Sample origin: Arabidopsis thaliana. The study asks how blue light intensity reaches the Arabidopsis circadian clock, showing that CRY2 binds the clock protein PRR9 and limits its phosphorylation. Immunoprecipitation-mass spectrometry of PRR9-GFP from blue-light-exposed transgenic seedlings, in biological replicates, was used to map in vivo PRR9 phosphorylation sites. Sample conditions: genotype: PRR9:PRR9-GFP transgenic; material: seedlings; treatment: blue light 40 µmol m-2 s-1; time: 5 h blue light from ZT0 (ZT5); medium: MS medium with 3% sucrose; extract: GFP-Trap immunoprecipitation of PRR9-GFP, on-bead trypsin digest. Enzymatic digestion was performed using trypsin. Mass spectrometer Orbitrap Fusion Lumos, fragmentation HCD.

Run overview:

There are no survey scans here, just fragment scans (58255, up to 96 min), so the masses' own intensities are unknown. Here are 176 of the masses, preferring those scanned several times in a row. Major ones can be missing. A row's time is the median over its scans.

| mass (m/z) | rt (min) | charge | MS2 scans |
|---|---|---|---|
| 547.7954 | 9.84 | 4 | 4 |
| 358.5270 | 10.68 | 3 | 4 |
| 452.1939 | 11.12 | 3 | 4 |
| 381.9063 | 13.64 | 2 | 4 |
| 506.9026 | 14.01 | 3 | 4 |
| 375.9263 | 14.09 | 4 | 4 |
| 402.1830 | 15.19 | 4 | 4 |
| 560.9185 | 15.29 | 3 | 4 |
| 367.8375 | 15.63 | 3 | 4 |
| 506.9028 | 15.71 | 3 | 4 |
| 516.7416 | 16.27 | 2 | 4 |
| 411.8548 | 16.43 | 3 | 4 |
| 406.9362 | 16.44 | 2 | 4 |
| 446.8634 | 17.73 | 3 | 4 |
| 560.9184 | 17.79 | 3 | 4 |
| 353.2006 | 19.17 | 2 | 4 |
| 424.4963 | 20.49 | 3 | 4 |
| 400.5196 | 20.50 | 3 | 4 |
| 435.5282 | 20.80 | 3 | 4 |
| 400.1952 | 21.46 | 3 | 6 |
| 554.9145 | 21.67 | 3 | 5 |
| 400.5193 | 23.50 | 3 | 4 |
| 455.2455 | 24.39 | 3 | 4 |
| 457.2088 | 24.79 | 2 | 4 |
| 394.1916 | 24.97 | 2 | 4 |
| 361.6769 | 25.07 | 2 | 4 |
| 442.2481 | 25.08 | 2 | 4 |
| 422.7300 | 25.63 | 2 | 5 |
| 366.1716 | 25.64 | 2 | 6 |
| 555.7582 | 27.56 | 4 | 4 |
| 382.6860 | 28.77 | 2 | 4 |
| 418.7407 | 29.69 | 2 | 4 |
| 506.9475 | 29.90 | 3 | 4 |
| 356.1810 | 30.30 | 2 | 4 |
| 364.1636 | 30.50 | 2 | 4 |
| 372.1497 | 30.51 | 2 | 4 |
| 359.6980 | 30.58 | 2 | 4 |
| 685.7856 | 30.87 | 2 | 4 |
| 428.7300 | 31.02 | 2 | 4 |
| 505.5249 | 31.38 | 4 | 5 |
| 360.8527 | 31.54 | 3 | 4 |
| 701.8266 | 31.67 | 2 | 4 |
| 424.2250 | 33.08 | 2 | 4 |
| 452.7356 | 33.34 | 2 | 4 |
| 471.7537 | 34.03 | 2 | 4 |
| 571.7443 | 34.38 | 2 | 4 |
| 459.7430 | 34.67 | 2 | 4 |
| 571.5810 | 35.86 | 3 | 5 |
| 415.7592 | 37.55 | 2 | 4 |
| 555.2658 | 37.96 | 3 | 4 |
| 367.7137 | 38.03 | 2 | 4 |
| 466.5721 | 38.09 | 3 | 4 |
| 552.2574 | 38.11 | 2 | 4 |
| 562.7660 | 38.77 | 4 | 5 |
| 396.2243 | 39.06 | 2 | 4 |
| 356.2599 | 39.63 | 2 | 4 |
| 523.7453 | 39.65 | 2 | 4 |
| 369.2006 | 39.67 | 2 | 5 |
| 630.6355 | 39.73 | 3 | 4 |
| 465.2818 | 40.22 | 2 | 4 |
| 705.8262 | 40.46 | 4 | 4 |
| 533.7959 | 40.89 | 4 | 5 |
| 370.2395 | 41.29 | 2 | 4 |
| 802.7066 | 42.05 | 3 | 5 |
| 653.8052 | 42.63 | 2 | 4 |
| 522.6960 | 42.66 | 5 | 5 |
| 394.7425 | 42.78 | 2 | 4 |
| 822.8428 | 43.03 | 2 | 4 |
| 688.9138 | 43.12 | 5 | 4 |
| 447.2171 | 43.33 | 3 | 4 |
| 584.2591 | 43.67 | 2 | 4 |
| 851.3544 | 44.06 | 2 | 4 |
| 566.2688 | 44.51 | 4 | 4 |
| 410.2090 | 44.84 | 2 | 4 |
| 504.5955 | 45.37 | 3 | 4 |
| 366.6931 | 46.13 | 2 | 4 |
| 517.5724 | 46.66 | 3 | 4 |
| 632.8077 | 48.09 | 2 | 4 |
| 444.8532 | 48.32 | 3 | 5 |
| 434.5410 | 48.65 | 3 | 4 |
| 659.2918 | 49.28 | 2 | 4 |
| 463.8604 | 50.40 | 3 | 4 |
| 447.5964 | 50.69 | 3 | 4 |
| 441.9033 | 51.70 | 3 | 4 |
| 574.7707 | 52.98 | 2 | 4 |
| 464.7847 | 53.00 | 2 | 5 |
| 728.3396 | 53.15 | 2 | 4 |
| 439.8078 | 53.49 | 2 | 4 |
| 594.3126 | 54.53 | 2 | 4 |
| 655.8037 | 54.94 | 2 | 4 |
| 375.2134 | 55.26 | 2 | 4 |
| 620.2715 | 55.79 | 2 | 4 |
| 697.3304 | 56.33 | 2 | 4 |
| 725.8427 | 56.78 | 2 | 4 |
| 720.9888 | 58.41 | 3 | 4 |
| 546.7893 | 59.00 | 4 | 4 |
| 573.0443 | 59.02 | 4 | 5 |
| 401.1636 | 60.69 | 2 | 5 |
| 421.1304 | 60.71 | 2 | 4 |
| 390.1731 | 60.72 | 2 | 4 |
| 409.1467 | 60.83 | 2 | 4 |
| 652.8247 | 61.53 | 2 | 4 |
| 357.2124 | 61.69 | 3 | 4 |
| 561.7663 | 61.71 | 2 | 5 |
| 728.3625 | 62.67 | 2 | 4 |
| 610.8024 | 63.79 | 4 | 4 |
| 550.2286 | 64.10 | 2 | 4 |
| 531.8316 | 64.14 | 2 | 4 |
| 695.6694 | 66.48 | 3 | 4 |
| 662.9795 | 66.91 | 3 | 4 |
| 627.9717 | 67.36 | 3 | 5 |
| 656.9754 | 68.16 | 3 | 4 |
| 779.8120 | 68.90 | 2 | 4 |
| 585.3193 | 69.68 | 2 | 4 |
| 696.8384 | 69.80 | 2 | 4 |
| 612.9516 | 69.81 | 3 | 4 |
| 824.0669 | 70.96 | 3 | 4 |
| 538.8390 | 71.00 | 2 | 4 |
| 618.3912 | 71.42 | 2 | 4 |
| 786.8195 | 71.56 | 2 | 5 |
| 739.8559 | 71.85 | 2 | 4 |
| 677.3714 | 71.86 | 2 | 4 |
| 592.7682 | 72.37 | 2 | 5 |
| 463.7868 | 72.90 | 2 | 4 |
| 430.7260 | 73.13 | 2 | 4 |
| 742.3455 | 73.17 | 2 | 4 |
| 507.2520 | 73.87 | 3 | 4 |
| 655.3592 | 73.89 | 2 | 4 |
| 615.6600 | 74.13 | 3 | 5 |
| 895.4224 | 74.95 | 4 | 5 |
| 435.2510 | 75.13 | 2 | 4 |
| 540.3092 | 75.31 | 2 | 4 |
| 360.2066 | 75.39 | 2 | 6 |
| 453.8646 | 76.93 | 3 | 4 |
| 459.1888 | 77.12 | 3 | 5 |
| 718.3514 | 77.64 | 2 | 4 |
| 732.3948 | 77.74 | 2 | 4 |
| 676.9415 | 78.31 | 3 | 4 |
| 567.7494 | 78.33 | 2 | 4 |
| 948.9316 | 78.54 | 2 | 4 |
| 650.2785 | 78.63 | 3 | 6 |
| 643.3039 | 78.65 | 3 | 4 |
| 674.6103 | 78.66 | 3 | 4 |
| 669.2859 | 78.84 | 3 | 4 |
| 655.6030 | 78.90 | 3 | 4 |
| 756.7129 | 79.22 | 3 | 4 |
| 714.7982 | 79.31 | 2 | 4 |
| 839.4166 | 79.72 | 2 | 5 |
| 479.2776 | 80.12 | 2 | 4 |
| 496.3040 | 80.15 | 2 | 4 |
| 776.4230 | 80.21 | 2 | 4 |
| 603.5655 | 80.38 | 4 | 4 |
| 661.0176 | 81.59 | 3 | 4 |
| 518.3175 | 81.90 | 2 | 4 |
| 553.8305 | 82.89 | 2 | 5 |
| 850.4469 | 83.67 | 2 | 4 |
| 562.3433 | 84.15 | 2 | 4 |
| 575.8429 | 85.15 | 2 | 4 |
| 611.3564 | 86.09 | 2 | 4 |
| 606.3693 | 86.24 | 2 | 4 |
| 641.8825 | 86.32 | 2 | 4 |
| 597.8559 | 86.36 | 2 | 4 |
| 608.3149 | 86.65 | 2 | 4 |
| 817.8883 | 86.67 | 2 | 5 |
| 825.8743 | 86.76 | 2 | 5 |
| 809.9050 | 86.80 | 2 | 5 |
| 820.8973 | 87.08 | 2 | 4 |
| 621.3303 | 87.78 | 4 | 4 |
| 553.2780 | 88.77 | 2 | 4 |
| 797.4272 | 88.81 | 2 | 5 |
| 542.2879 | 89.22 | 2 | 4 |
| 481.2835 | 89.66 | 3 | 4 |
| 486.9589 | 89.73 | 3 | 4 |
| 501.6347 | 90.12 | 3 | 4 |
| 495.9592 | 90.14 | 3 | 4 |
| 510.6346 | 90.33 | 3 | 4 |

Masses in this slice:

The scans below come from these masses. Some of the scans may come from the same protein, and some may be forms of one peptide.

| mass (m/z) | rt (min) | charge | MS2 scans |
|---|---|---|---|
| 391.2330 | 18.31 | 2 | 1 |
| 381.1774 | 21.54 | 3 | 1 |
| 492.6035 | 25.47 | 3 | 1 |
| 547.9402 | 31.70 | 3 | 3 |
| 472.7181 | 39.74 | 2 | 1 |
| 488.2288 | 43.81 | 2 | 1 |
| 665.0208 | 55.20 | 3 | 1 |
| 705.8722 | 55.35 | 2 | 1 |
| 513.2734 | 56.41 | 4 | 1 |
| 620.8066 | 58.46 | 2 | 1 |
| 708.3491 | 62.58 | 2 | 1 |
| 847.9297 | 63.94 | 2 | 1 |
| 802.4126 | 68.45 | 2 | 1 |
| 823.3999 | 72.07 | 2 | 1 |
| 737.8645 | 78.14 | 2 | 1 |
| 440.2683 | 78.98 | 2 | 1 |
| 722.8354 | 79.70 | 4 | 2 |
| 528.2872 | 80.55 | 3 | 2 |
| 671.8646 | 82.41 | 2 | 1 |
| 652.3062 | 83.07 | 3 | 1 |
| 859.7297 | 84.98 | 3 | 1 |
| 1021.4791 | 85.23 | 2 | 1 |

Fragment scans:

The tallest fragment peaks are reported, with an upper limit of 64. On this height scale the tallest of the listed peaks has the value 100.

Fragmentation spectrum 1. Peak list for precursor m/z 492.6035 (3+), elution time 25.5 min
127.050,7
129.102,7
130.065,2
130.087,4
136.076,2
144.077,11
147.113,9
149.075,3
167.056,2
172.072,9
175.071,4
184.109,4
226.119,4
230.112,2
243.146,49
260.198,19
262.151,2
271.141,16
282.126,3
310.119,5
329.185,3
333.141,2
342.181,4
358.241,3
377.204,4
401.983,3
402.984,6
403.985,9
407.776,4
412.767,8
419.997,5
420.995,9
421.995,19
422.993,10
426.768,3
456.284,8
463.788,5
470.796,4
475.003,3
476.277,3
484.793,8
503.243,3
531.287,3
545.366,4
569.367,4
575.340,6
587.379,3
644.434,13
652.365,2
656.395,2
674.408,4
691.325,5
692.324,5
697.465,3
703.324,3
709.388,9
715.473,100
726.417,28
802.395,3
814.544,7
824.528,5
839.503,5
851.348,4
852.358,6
Best match: KKSEDDVVVVTEK, probable
Assigned peaks:
y1 147.113
b2++ 129.102
y5 575.340
y1-NH3 130.087
y3 377.204
y6 674.408
b7 802.395
b6 703.324
y6-H2O 656.395

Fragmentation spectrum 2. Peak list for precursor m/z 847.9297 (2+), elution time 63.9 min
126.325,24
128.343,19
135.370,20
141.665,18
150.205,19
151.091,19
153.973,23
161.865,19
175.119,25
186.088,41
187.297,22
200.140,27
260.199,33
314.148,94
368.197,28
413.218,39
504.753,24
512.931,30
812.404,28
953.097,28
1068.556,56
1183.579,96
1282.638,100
Best match: ANQVVDNYYRPDLK, confident
Assigned peaks:
y10 1282.638
y9 1183.579
b3 314.148
y8 1068.556
b2 186.088
b4 413.218
y2 260.199
y13++ 812.404

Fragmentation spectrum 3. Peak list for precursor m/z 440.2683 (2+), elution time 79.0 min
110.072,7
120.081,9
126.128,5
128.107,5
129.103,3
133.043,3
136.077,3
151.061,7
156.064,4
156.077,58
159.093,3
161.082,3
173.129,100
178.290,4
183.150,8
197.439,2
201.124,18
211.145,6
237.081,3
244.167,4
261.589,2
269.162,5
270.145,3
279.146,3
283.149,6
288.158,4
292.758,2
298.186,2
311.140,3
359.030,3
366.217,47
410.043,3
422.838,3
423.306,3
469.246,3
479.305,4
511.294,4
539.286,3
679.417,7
Best match: SISLIPIH, probable
Assigned peaks:
a2 173.129
y1 156.077
y3 366.217
b2 201.124
int(IP-CO) 183.150
H immonium 110.072
y6 679.417
int(IP) 211.145
y2 269.162
y4 479.305
b3 288.158
b3-H2O 270.145

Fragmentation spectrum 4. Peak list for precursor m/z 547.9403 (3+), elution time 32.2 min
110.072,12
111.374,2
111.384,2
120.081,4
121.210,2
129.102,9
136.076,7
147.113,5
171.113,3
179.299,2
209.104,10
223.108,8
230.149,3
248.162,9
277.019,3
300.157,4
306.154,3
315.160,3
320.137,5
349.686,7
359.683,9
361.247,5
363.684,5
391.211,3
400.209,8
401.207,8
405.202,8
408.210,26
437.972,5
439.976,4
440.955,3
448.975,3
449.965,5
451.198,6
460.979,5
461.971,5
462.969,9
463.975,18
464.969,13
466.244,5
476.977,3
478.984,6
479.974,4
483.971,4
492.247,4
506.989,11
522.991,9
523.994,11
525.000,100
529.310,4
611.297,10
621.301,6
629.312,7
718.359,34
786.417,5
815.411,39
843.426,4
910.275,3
Best match: HAEKYPTPPAVC[+57.0215]SGK, confident
Assigned peaks:
y8 815.411
y7 718.359
y8++ 408.210
H immonium 110.072
b5-H2O 611.297
b2 209.104
y1-H2O 129.102
y7++ 359.683
b7-H2O++ 405.202
Y immonium 136.076
b5 629.312
y4 451.198
y6 621.301
b4 466.244
b3-H2O 320.137
y1 147.113
b6++ 363.684
int(AEKY) 492.247
b5++ 315.160
b5-H2O++ 306.154

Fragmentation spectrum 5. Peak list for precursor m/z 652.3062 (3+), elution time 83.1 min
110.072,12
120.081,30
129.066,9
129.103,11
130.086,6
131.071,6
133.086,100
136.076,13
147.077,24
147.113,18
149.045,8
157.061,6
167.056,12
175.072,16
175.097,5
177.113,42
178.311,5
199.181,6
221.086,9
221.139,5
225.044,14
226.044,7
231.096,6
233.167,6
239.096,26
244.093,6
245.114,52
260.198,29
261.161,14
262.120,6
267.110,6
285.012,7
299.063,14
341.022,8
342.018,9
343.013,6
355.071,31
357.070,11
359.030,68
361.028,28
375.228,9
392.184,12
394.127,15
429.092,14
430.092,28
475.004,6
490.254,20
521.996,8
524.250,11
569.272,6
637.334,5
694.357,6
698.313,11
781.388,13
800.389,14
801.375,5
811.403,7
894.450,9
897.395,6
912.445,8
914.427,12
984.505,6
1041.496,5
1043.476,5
Best match: SSSGLHELTENFYDDIK, confident
Assigned peaks:
F immonium 120.081
y2 260.198
a2 147.077
y4 490.254
y1 147.113
b2 175.072
int(YDD) 394.127
y6 800.389
Y immonium 136.076
y7 914.427
H immonium 110.072
y6-NH3++ 392.184
y1-H2O 129.103
b7 698.313
b9-H2O 894.450
y3 375.228
b9 912.445
b8 811.403
y1-NH3 130.086
b6 569.272
b3-H2O 244.093
y7-NH3 897.395
b2-H2O 157.061
b10 1041.496
y8 1043.476

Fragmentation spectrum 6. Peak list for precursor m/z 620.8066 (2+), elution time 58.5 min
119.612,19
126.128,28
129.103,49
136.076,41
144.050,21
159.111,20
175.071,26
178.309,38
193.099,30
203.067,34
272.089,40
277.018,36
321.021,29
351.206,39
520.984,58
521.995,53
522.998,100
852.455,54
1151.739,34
Best match: SDSVSESVVFGK, probable
Assigned peaks:
y8 852.455
y1-H2O 129.103
b3-H2O 272.089
y3 351.206
b2 203.067
a2 175.071

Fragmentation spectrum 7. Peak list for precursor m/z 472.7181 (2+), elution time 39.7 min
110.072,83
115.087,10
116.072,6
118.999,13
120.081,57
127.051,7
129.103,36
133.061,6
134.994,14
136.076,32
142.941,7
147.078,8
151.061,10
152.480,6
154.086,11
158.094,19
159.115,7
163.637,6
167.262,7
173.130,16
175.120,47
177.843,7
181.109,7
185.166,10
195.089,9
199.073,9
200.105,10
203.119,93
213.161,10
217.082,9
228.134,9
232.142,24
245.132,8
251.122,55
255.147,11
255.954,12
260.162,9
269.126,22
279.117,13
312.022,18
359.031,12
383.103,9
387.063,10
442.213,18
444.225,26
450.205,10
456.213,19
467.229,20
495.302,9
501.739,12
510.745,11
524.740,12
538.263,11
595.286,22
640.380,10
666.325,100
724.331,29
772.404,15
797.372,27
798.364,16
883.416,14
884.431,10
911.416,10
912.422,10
Best match: FMAQYER, probable
Assigned peaks:
y5 666.325
F immonium 120.081
a2 251.122
y1 175.120
Y immonium 136.076
y6 797.372
y4 595.286
y3 467.229
y1-NH3 158.094
b2 279.117
y3-NH3 450.205

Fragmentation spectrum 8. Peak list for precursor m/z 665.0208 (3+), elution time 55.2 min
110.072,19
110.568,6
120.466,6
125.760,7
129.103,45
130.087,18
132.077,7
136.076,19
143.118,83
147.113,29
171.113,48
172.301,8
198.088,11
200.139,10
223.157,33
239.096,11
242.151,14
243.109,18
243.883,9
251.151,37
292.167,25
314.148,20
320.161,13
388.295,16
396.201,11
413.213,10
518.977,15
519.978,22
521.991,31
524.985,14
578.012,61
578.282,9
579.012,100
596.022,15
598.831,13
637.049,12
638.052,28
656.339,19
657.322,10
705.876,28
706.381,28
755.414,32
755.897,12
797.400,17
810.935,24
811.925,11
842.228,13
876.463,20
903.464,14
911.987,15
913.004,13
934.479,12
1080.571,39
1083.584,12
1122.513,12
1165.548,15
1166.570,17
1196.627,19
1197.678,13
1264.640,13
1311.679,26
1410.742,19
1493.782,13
Best match: AVANQVVDNYYRPDLKK, confident
Assigned peaks:
a2 143.118
b2 171.113
y1-H2O 129.103
y12++ 755.414
y1 147.113
y11++ M+1 706.381
y11++ 705.876
y10 1311.679
y13-NH3++ 810.935
int(ANQ) 314.148
y14++ 876.463
y10++ 656.339
Y immonium 136.076
y11 1410.742
y9 1196.627
y1-NH3 130.087
y3 388.295
y15++ 911.987
y15-NH3++ 903.464
b3 242.151
y9++ 598.831

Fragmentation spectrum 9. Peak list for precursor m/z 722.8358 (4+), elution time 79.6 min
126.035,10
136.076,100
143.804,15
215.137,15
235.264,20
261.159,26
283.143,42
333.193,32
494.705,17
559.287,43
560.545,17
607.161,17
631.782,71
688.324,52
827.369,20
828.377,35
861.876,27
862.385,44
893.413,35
Best match: VGGTNHSH[+57.0215]ATQDLYDSIAAGNYPEWK, unlikely; else VGGTNH[+57.0215]SHATQDLYDSIAAGNYPEWK, unlikely; else [+57.0215]-VGGTNHSHATQDLYDSIAAGNYPEWK, unlikely
The site of the modification is ambiguous.
Assigned peaks for the leading candidate:
Y immonium 136.076
b12++ 631.782
b13++ 688.324
b16-H2O++ M+1 862.385
y4 559.287
y7 893.413
y2 333.193
b16-H2O++ 861.876
b15++ 827.369

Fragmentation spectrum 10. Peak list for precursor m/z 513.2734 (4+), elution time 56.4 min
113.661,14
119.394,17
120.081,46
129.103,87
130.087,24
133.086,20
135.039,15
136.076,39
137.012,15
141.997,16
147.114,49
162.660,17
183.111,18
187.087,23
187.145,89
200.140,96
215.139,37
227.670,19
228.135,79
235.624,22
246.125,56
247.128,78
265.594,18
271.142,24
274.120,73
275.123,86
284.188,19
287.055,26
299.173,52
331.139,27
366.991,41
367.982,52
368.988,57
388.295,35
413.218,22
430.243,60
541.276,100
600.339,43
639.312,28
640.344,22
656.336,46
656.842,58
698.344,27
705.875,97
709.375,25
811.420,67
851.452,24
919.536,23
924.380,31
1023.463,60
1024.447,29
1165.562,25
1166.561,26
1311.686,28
Compared with scan 8, this peptide measures about 57.02 Da heavier. Shared peaks include that scan's y1, y3, y10, y10++ and y11++. Shifted by that mass: that scan's b2 to 228.135, b3 to 299.173.
Best match: [+57.0215]-AVANQVVDNYYRPDLKK, likely
Assigned peaks:
b5 541.276
y11++ 705.875
a2 200.140
y1-H2O 129.103
b2 228.135
y10++ M+1 656.842
b3 299.173
y1 147.114
y10++ 656.336
Y immonium 136.076
y3 388.295
y10 1311.686
y1-NH3 130.087
y7 919.536
b6 640.344
b4 413.218

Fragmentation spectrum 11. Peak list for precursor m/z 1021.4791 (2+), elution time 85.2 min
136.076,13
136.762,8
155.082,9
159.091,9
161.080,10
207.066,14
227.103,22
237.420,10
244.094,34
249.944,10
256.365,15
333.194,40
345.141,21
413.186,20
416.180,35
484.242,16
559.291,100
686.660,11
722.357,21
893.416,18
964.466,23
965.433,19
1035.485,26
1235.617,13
Best match: ATQDLYDSIAAGNYPEWK, probable
Assigned peaks:
y4 559.291
y2 333.194
b4 416.180
int(QD) 244.094
y9 1035.485
y8 964.466
int(PE) 227.103
y5 722.357
int(TQD) 345.141
int(PEW) 413.186
y7 893.416
Y immonium 136.076
y11 1235.617
b2-H2O 155.082
W immonium 159.091

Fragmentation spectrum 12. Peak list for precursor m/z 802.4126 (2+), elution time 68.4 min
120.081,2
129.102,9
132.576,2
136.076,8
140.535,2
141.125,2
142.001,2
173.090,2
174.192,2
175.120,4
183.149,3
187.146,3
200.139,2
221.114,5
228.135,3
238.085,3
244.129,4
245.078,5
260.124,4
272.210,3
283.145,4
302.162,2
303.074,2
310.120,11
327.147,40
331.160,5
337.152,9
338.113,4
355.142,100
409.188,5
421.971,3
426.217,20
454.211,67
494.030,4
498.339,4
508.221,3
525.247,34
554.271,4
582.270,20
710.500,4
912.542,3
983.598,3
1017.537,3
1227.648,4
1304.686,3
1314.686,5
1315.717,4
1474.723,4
Best match: KC[+57.0215]SEDASDVIPIIR as its M+1 isotope, probable
Assigned peaks:
y12 1314.686
y11 1227.648
y6 710.500
y13 1474.723
y4 498.339
y1 175.120
y9 983.598
y8 912.542

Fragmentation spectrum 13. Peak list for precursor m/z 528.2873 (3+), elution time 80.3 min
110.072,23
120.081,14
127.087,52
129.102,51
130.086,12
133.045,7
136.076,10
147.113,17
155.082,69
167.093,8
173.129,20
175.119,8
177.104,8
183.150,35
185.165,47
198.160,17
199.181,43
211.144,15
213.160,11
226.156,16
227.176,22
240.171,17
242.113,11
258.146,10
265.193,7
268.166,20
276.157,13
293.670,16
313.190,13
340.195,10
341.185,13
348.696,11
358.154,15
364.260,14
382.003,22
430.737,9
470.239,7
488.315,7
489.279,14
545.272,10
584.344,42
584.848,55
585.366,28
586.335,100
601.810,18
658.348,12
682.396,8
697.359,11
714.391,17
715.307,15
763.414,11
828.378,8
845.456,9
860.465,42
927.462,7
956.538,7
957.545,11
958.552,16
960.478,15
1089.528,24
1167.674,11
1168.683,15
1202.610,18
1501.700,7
Best match: GPILLEDYH[+57.0215]LVEK, likely
Assigned peaks:
b2 155.082
a2 127.087
y1-H2O 129.102
y8 1089.528
H immonium 110.072
b3 268.166
y9 1202.610
y9++ 601.810
y1 147.113
a3 240.171
y7 960.478
y2 276.157
y1-NH3 130.086
y10++ 658.348
y12++ 763.414
Y immonium 136.076
y2-H2O 258.146
y8++ 545.272
y6 845.456
y5 682.396
y4 488.315

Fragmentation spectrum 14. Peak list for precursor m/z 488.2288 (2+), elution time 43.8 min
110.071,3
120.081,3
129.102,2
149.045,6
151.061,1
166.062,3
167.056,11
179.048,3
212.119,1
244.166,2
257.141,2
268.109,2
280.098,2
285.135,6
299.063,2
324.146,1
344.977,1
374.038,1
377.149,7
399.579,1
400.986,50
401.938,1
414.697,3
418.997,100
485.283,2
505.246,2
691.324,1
Best match: FHWKPTC[+57.0215], probable
Assigned peaks:
y3 377.149
b2 285.135
y1 179.048
y6++ 414.697
F immonium 120.081
H immonium 110.071
a2 257.141
y2 280.098
y4 505.246
y5 691.324

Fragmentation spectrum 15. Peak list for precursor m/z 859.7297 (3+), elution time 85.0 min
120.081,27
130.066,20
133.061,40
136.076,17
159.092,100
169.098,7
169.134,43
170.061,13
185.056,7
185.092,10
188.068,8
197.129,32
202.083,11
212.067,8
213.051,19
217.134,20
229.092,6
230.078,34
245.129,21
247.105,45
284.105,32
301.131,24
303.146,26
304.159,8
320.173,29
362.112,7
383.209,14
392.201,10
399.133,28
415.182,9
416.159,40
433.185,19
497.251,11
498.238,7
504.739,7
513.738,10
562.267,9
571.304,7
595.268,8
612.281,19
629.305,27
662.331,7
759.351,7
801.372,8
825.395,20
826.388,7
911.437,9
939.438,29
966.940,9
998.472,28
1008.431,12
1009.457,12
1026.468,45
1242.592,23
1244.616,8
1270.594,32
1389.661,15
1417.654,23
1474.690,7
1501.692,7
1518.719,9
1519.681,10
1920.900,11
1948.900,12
Best match: YRPASSYNSPFFTTNSGAPVWNN, confident
Assigned peaks:
W immonium 159.092
b9 1026.468
y2 247.105
int(PV-CO) 169.134
y3-NH3 416.159
y1 133.061
y2-NH3 230.078
b11 1270.594
int(PV) 197.129
b8 939.438
b2 320.173
a9 998.472
F immonium 120.081
y5 629.305
b2-NH3 303.146
int(WN) 301.131
a11 1242.592
b12 1417.654
int(PF) 245.129
int(PF-CO) 217.134
b7 825.395
y3 433.185
y5-NH3 612.281
Y immonium 136.076
a12 1389.661
int(PVW) 383.209
b18 1948.900
b9-NH3 1009.457
a18 1920.900
int(NS) 202.083
int(PVWN) 497.251
int(SP) 185.092
b9++ 513.738
int(PFF) 392.201
b10++ 562.267
a8 911.437
b13 1518.719
b14-H2O++ 801.372
b6 662.331
y8-H2O 826.388
b13-NH3 1501.692
int(PA) 169.098
b9-H2O++ 504.739
y2-H2O 229.092

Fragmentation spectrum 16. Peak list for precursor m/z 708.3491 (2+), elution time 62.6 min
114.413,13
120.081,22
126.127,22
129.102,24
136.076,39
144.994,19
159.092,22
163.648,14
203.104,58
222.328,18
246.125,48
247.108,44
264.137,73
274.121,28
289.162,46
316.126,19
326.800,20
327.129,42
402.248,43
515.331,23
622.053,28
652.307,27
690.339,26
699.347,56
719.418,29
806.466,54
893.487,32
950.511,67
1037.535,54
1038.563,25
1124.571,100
Best match: QYSSGSSGFIIGGR, confident
Assigned peaks:
y12 1124.571
a2 264.137
y10 950.511
precursor-H2O++ 699.347
y11 1037.535
y8 806.466
y3 289.162
y4 402.248
Y immonium 136.076
y9 893.487
y7 719.418
b2-H2O 274.121
y5 515.331
F immonium 120.081

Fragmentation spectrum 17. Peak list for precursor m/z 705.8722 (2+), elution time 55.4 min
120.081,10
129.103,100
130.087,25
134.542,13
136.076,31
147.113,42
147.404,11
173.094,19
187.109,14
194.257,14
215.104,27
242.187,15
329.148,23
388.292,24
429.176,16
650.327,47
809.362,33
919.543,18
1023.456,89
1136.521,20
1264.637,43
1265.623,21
Best match: VDNYYRPDLKK, confident
Assigned peaks:
y1-H2O 129.103
b8 1023.456
b10 1264.637
y1 147.113
Y immonium 136.076
b2 215.104
y1-NH3 130.087
y3 388.292
b3 329.148
y7 919.543
int(LK) 242.187
a2 187.109

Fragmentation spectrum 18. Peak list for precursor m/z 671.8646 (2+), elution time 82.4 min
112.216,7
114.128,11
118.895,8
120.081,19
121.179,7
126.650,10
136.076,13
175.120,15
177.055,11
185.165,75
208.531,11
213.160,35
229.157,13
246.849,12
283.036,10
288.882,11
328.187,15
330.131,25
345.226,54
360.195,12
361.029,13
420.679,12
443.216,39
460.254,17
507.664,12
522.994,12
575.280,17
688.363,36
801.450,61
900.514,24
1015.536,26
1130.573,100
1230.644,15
Best match: IVDDVLLDDGLR, confident
Assigned peaks:
y10 1130.573
a2 185.165
y7 801.450
y3 345.226
b4 443.216
y6 688.363
b2 213.160
y9 1015.536
int(VDD) 330.131
y8 900.514
y4 460.254
y5 575.280
y1 175.120
b3 328.187

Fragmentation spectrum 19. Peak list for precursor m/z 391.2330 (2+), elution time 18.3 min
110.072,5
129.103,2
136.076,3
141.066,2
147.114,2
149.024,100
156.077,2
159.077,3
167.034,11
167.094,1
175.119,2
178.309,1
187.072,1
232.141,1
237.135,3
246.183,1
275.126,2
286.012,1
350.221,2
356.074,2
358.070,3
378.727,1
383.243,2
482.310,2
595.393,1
Best match: [+42.0106]-GSLVHVK, probable
Assigned peaks:
H immonium 110.072
a2 159.077
y3 383.243
y1-H2O 129.103
y4 482.310
y1 147.114
b2 187.072
y2 246.183
y5 595.393

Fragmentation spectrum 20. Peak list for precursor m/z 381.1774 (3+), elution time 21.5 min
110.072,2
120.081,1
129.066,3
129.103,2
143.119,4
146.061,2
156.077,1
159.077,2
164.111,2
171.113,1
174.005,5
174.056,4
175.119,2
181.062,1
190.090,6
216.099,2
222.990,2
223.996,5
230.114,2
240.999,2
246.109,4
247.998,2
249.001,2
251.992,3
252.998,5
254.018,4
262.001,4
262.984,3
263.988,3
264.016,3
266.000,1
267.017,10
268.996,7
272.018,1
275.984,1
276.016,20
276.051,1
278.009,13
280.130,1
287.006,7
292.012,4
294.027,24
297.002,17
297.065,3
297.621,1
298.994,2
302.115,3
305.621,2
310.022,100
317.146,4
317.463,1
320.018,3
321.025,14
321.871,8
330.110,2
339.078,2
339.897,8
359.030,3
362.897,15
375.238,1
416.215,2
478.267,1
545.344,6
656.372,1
Best match: no confident match

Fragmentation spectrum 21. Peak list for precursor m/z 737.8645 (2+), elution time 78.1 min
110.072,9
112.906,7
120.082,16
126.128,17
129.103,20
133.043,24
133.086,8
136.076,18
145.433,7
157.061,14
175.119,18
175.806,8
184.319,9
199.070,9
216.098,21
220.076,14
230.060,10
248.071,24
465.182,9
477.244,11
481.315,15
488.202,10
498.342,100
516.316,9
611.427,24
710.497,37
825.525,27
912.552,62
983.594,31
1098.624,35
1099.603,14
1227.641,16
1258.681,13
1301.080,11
Best match: C[+57.0215]SEDASDVIPIIR, confident
Assigned peaks:
y4 498.342
y8 912.552
y6 710.497
y10 1098.624
y9 983.594
y7 825.525
a1 133.043
b2 248.071
y5 611.427
y1 175.119
y4-NH3 481.315
a2 220.076
b2-H2O 230.060

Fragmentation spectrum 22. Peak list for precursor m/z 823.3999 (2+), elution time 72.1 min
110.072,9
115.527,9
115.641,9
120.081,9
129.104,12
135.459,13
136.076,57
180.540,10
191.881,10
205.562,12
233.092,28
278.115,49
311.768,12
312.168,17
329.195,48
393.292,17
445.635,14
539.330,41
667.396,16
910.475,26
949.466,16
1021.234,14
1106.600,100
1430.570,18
Best match: YNFDPVNEQPLPGR, probable
Assigned peaks:
y10 1106.600
Y immonium 136.076
b2 278.115
y3 329.195
y5 539.330
y8 910.475
y3-NH3 312.168
y6 667.396
F immonium 120.081

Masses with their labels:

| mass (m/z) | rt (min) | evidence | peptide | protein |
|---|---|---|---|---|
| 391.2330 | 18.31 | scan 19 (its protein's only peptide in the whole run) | [+42.0106]-GSLVHVK | hypothetical protein (A0A178VQ44) (rests on one peptide) |
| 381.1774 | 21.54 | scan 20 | no label | - |
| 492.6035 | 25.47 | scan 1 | KKSEDDVVVVTEK | tRNA pseudouridine(55) synthase (Q9LY83) |
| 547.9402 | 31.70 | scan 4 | HAEKYPTPPAVC[+57.0215]SGK | CAT2 |
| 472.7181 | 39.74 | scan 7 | FMAQYER | hypothetical protein (A0A7G2DRZ1) |
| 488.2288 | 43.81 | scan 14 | FHWKPTC[+57.0215] | CAT2 (or a close relative) |
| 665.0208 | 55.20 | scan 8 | AVANQVVDNYYRPDLKK | RPL28A |
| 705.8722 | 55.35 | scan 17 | VDNYYRPDLKK | RPL28A (or a close relative) |
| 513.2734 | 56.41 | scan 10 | [+57.0215]-AVANQVVDNYYRPDLKK (uncertain) | RPL28A, if the peptide is right |
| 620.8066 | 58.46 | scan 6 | SDSVSESVVFGK | hypothetical protein (A0A7G2ECV1) |
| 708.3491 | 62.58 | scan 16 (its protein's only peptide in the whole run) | QYSSGSSGFIIGGR | DEGP9 (rests on one peptide) |
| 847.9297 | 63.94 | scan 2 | ANQVVDNYYRPDLK | RPL28A (or a close relative) |
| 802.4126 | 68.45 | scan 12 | KC[+57.0215]SEDASDVIPIIR as its M+1 isotope | RH18 |
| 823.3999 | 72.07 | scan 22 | YNFDPVNEQPLPGR | hypothetical protein (A0A7G2ECV1) |
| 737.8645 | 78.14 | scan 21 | C[+57.0215]SEDASDVIPIIR | RH18 |
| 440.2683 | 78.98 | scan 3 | SISLIPIH | RH18 (or a close relative) |
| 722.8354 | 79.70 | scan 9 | VGGTNHSH[+57.0215]ATQDLYDSIAAGNYPEWK (only a guess) | CAT2, if the peptide is right |
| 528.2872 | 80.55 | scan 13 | GPILLEDYH[+57.0215]LVEK (uncertain) | CAT2, if the peptide is right |
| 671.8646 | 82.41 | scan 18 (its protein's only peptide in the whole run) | IVDDVLLDDGLR | hypothetical protein (A0A7G2FNG5) (rests on one peptide) |
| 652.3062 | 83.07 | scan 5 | SSSGLHELTENFYDDIK | hypothetical protein (A0A7G2DRZ1) |
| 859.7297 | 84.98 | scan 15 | YRPASSYNSPFFTTNSGAPVWNN | CAT2 |
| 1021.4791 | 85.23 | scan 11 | ATQDLYDSIAAGNYPEWK | CAT2 |

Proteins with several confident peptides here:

- Scans 2, 8 and 17: 3 peptides of Large ribosomal subunit protein eL28z (RPL28A, O82204). These scans cover residues 100-116 of its 143 residues. 2 of the peptides could also come from a close relative. Scan 10 may belong here too.
- Scans 3, 12 and 21: 3 peptides of DEAD-box ATP-dependent RNA helicase 18 (RH18, Q9FLB0). These scans cover residues 302-309 and 404-417 of its 593 residues. 1 of the peptides could also come from a close relative.
- Scans 4, 11, 14 and 15: 4 peptides of Catalase-2 (CAT2, P25819). These scans cover residues 6-28, 224-230, 251-268 and 402-416 of its 492 residues. 1 of the peptides could also come from a close relative. Scans 9 and 13 may belong here too.
- Scans 5 and 7: 2 peptides of hypothetical protein (AT9943_LOCUS623, A0A7G2DRZ1). These scans cover residues 244-250 and 277-293 of its 321 residues.
- Scans 6 and 22: 2 peptides of hypothetical protein (AT9943_LOCUS8307, A0A7G2ECV1). These scans cover residues 804-815 and 918-931 of its 939 residues.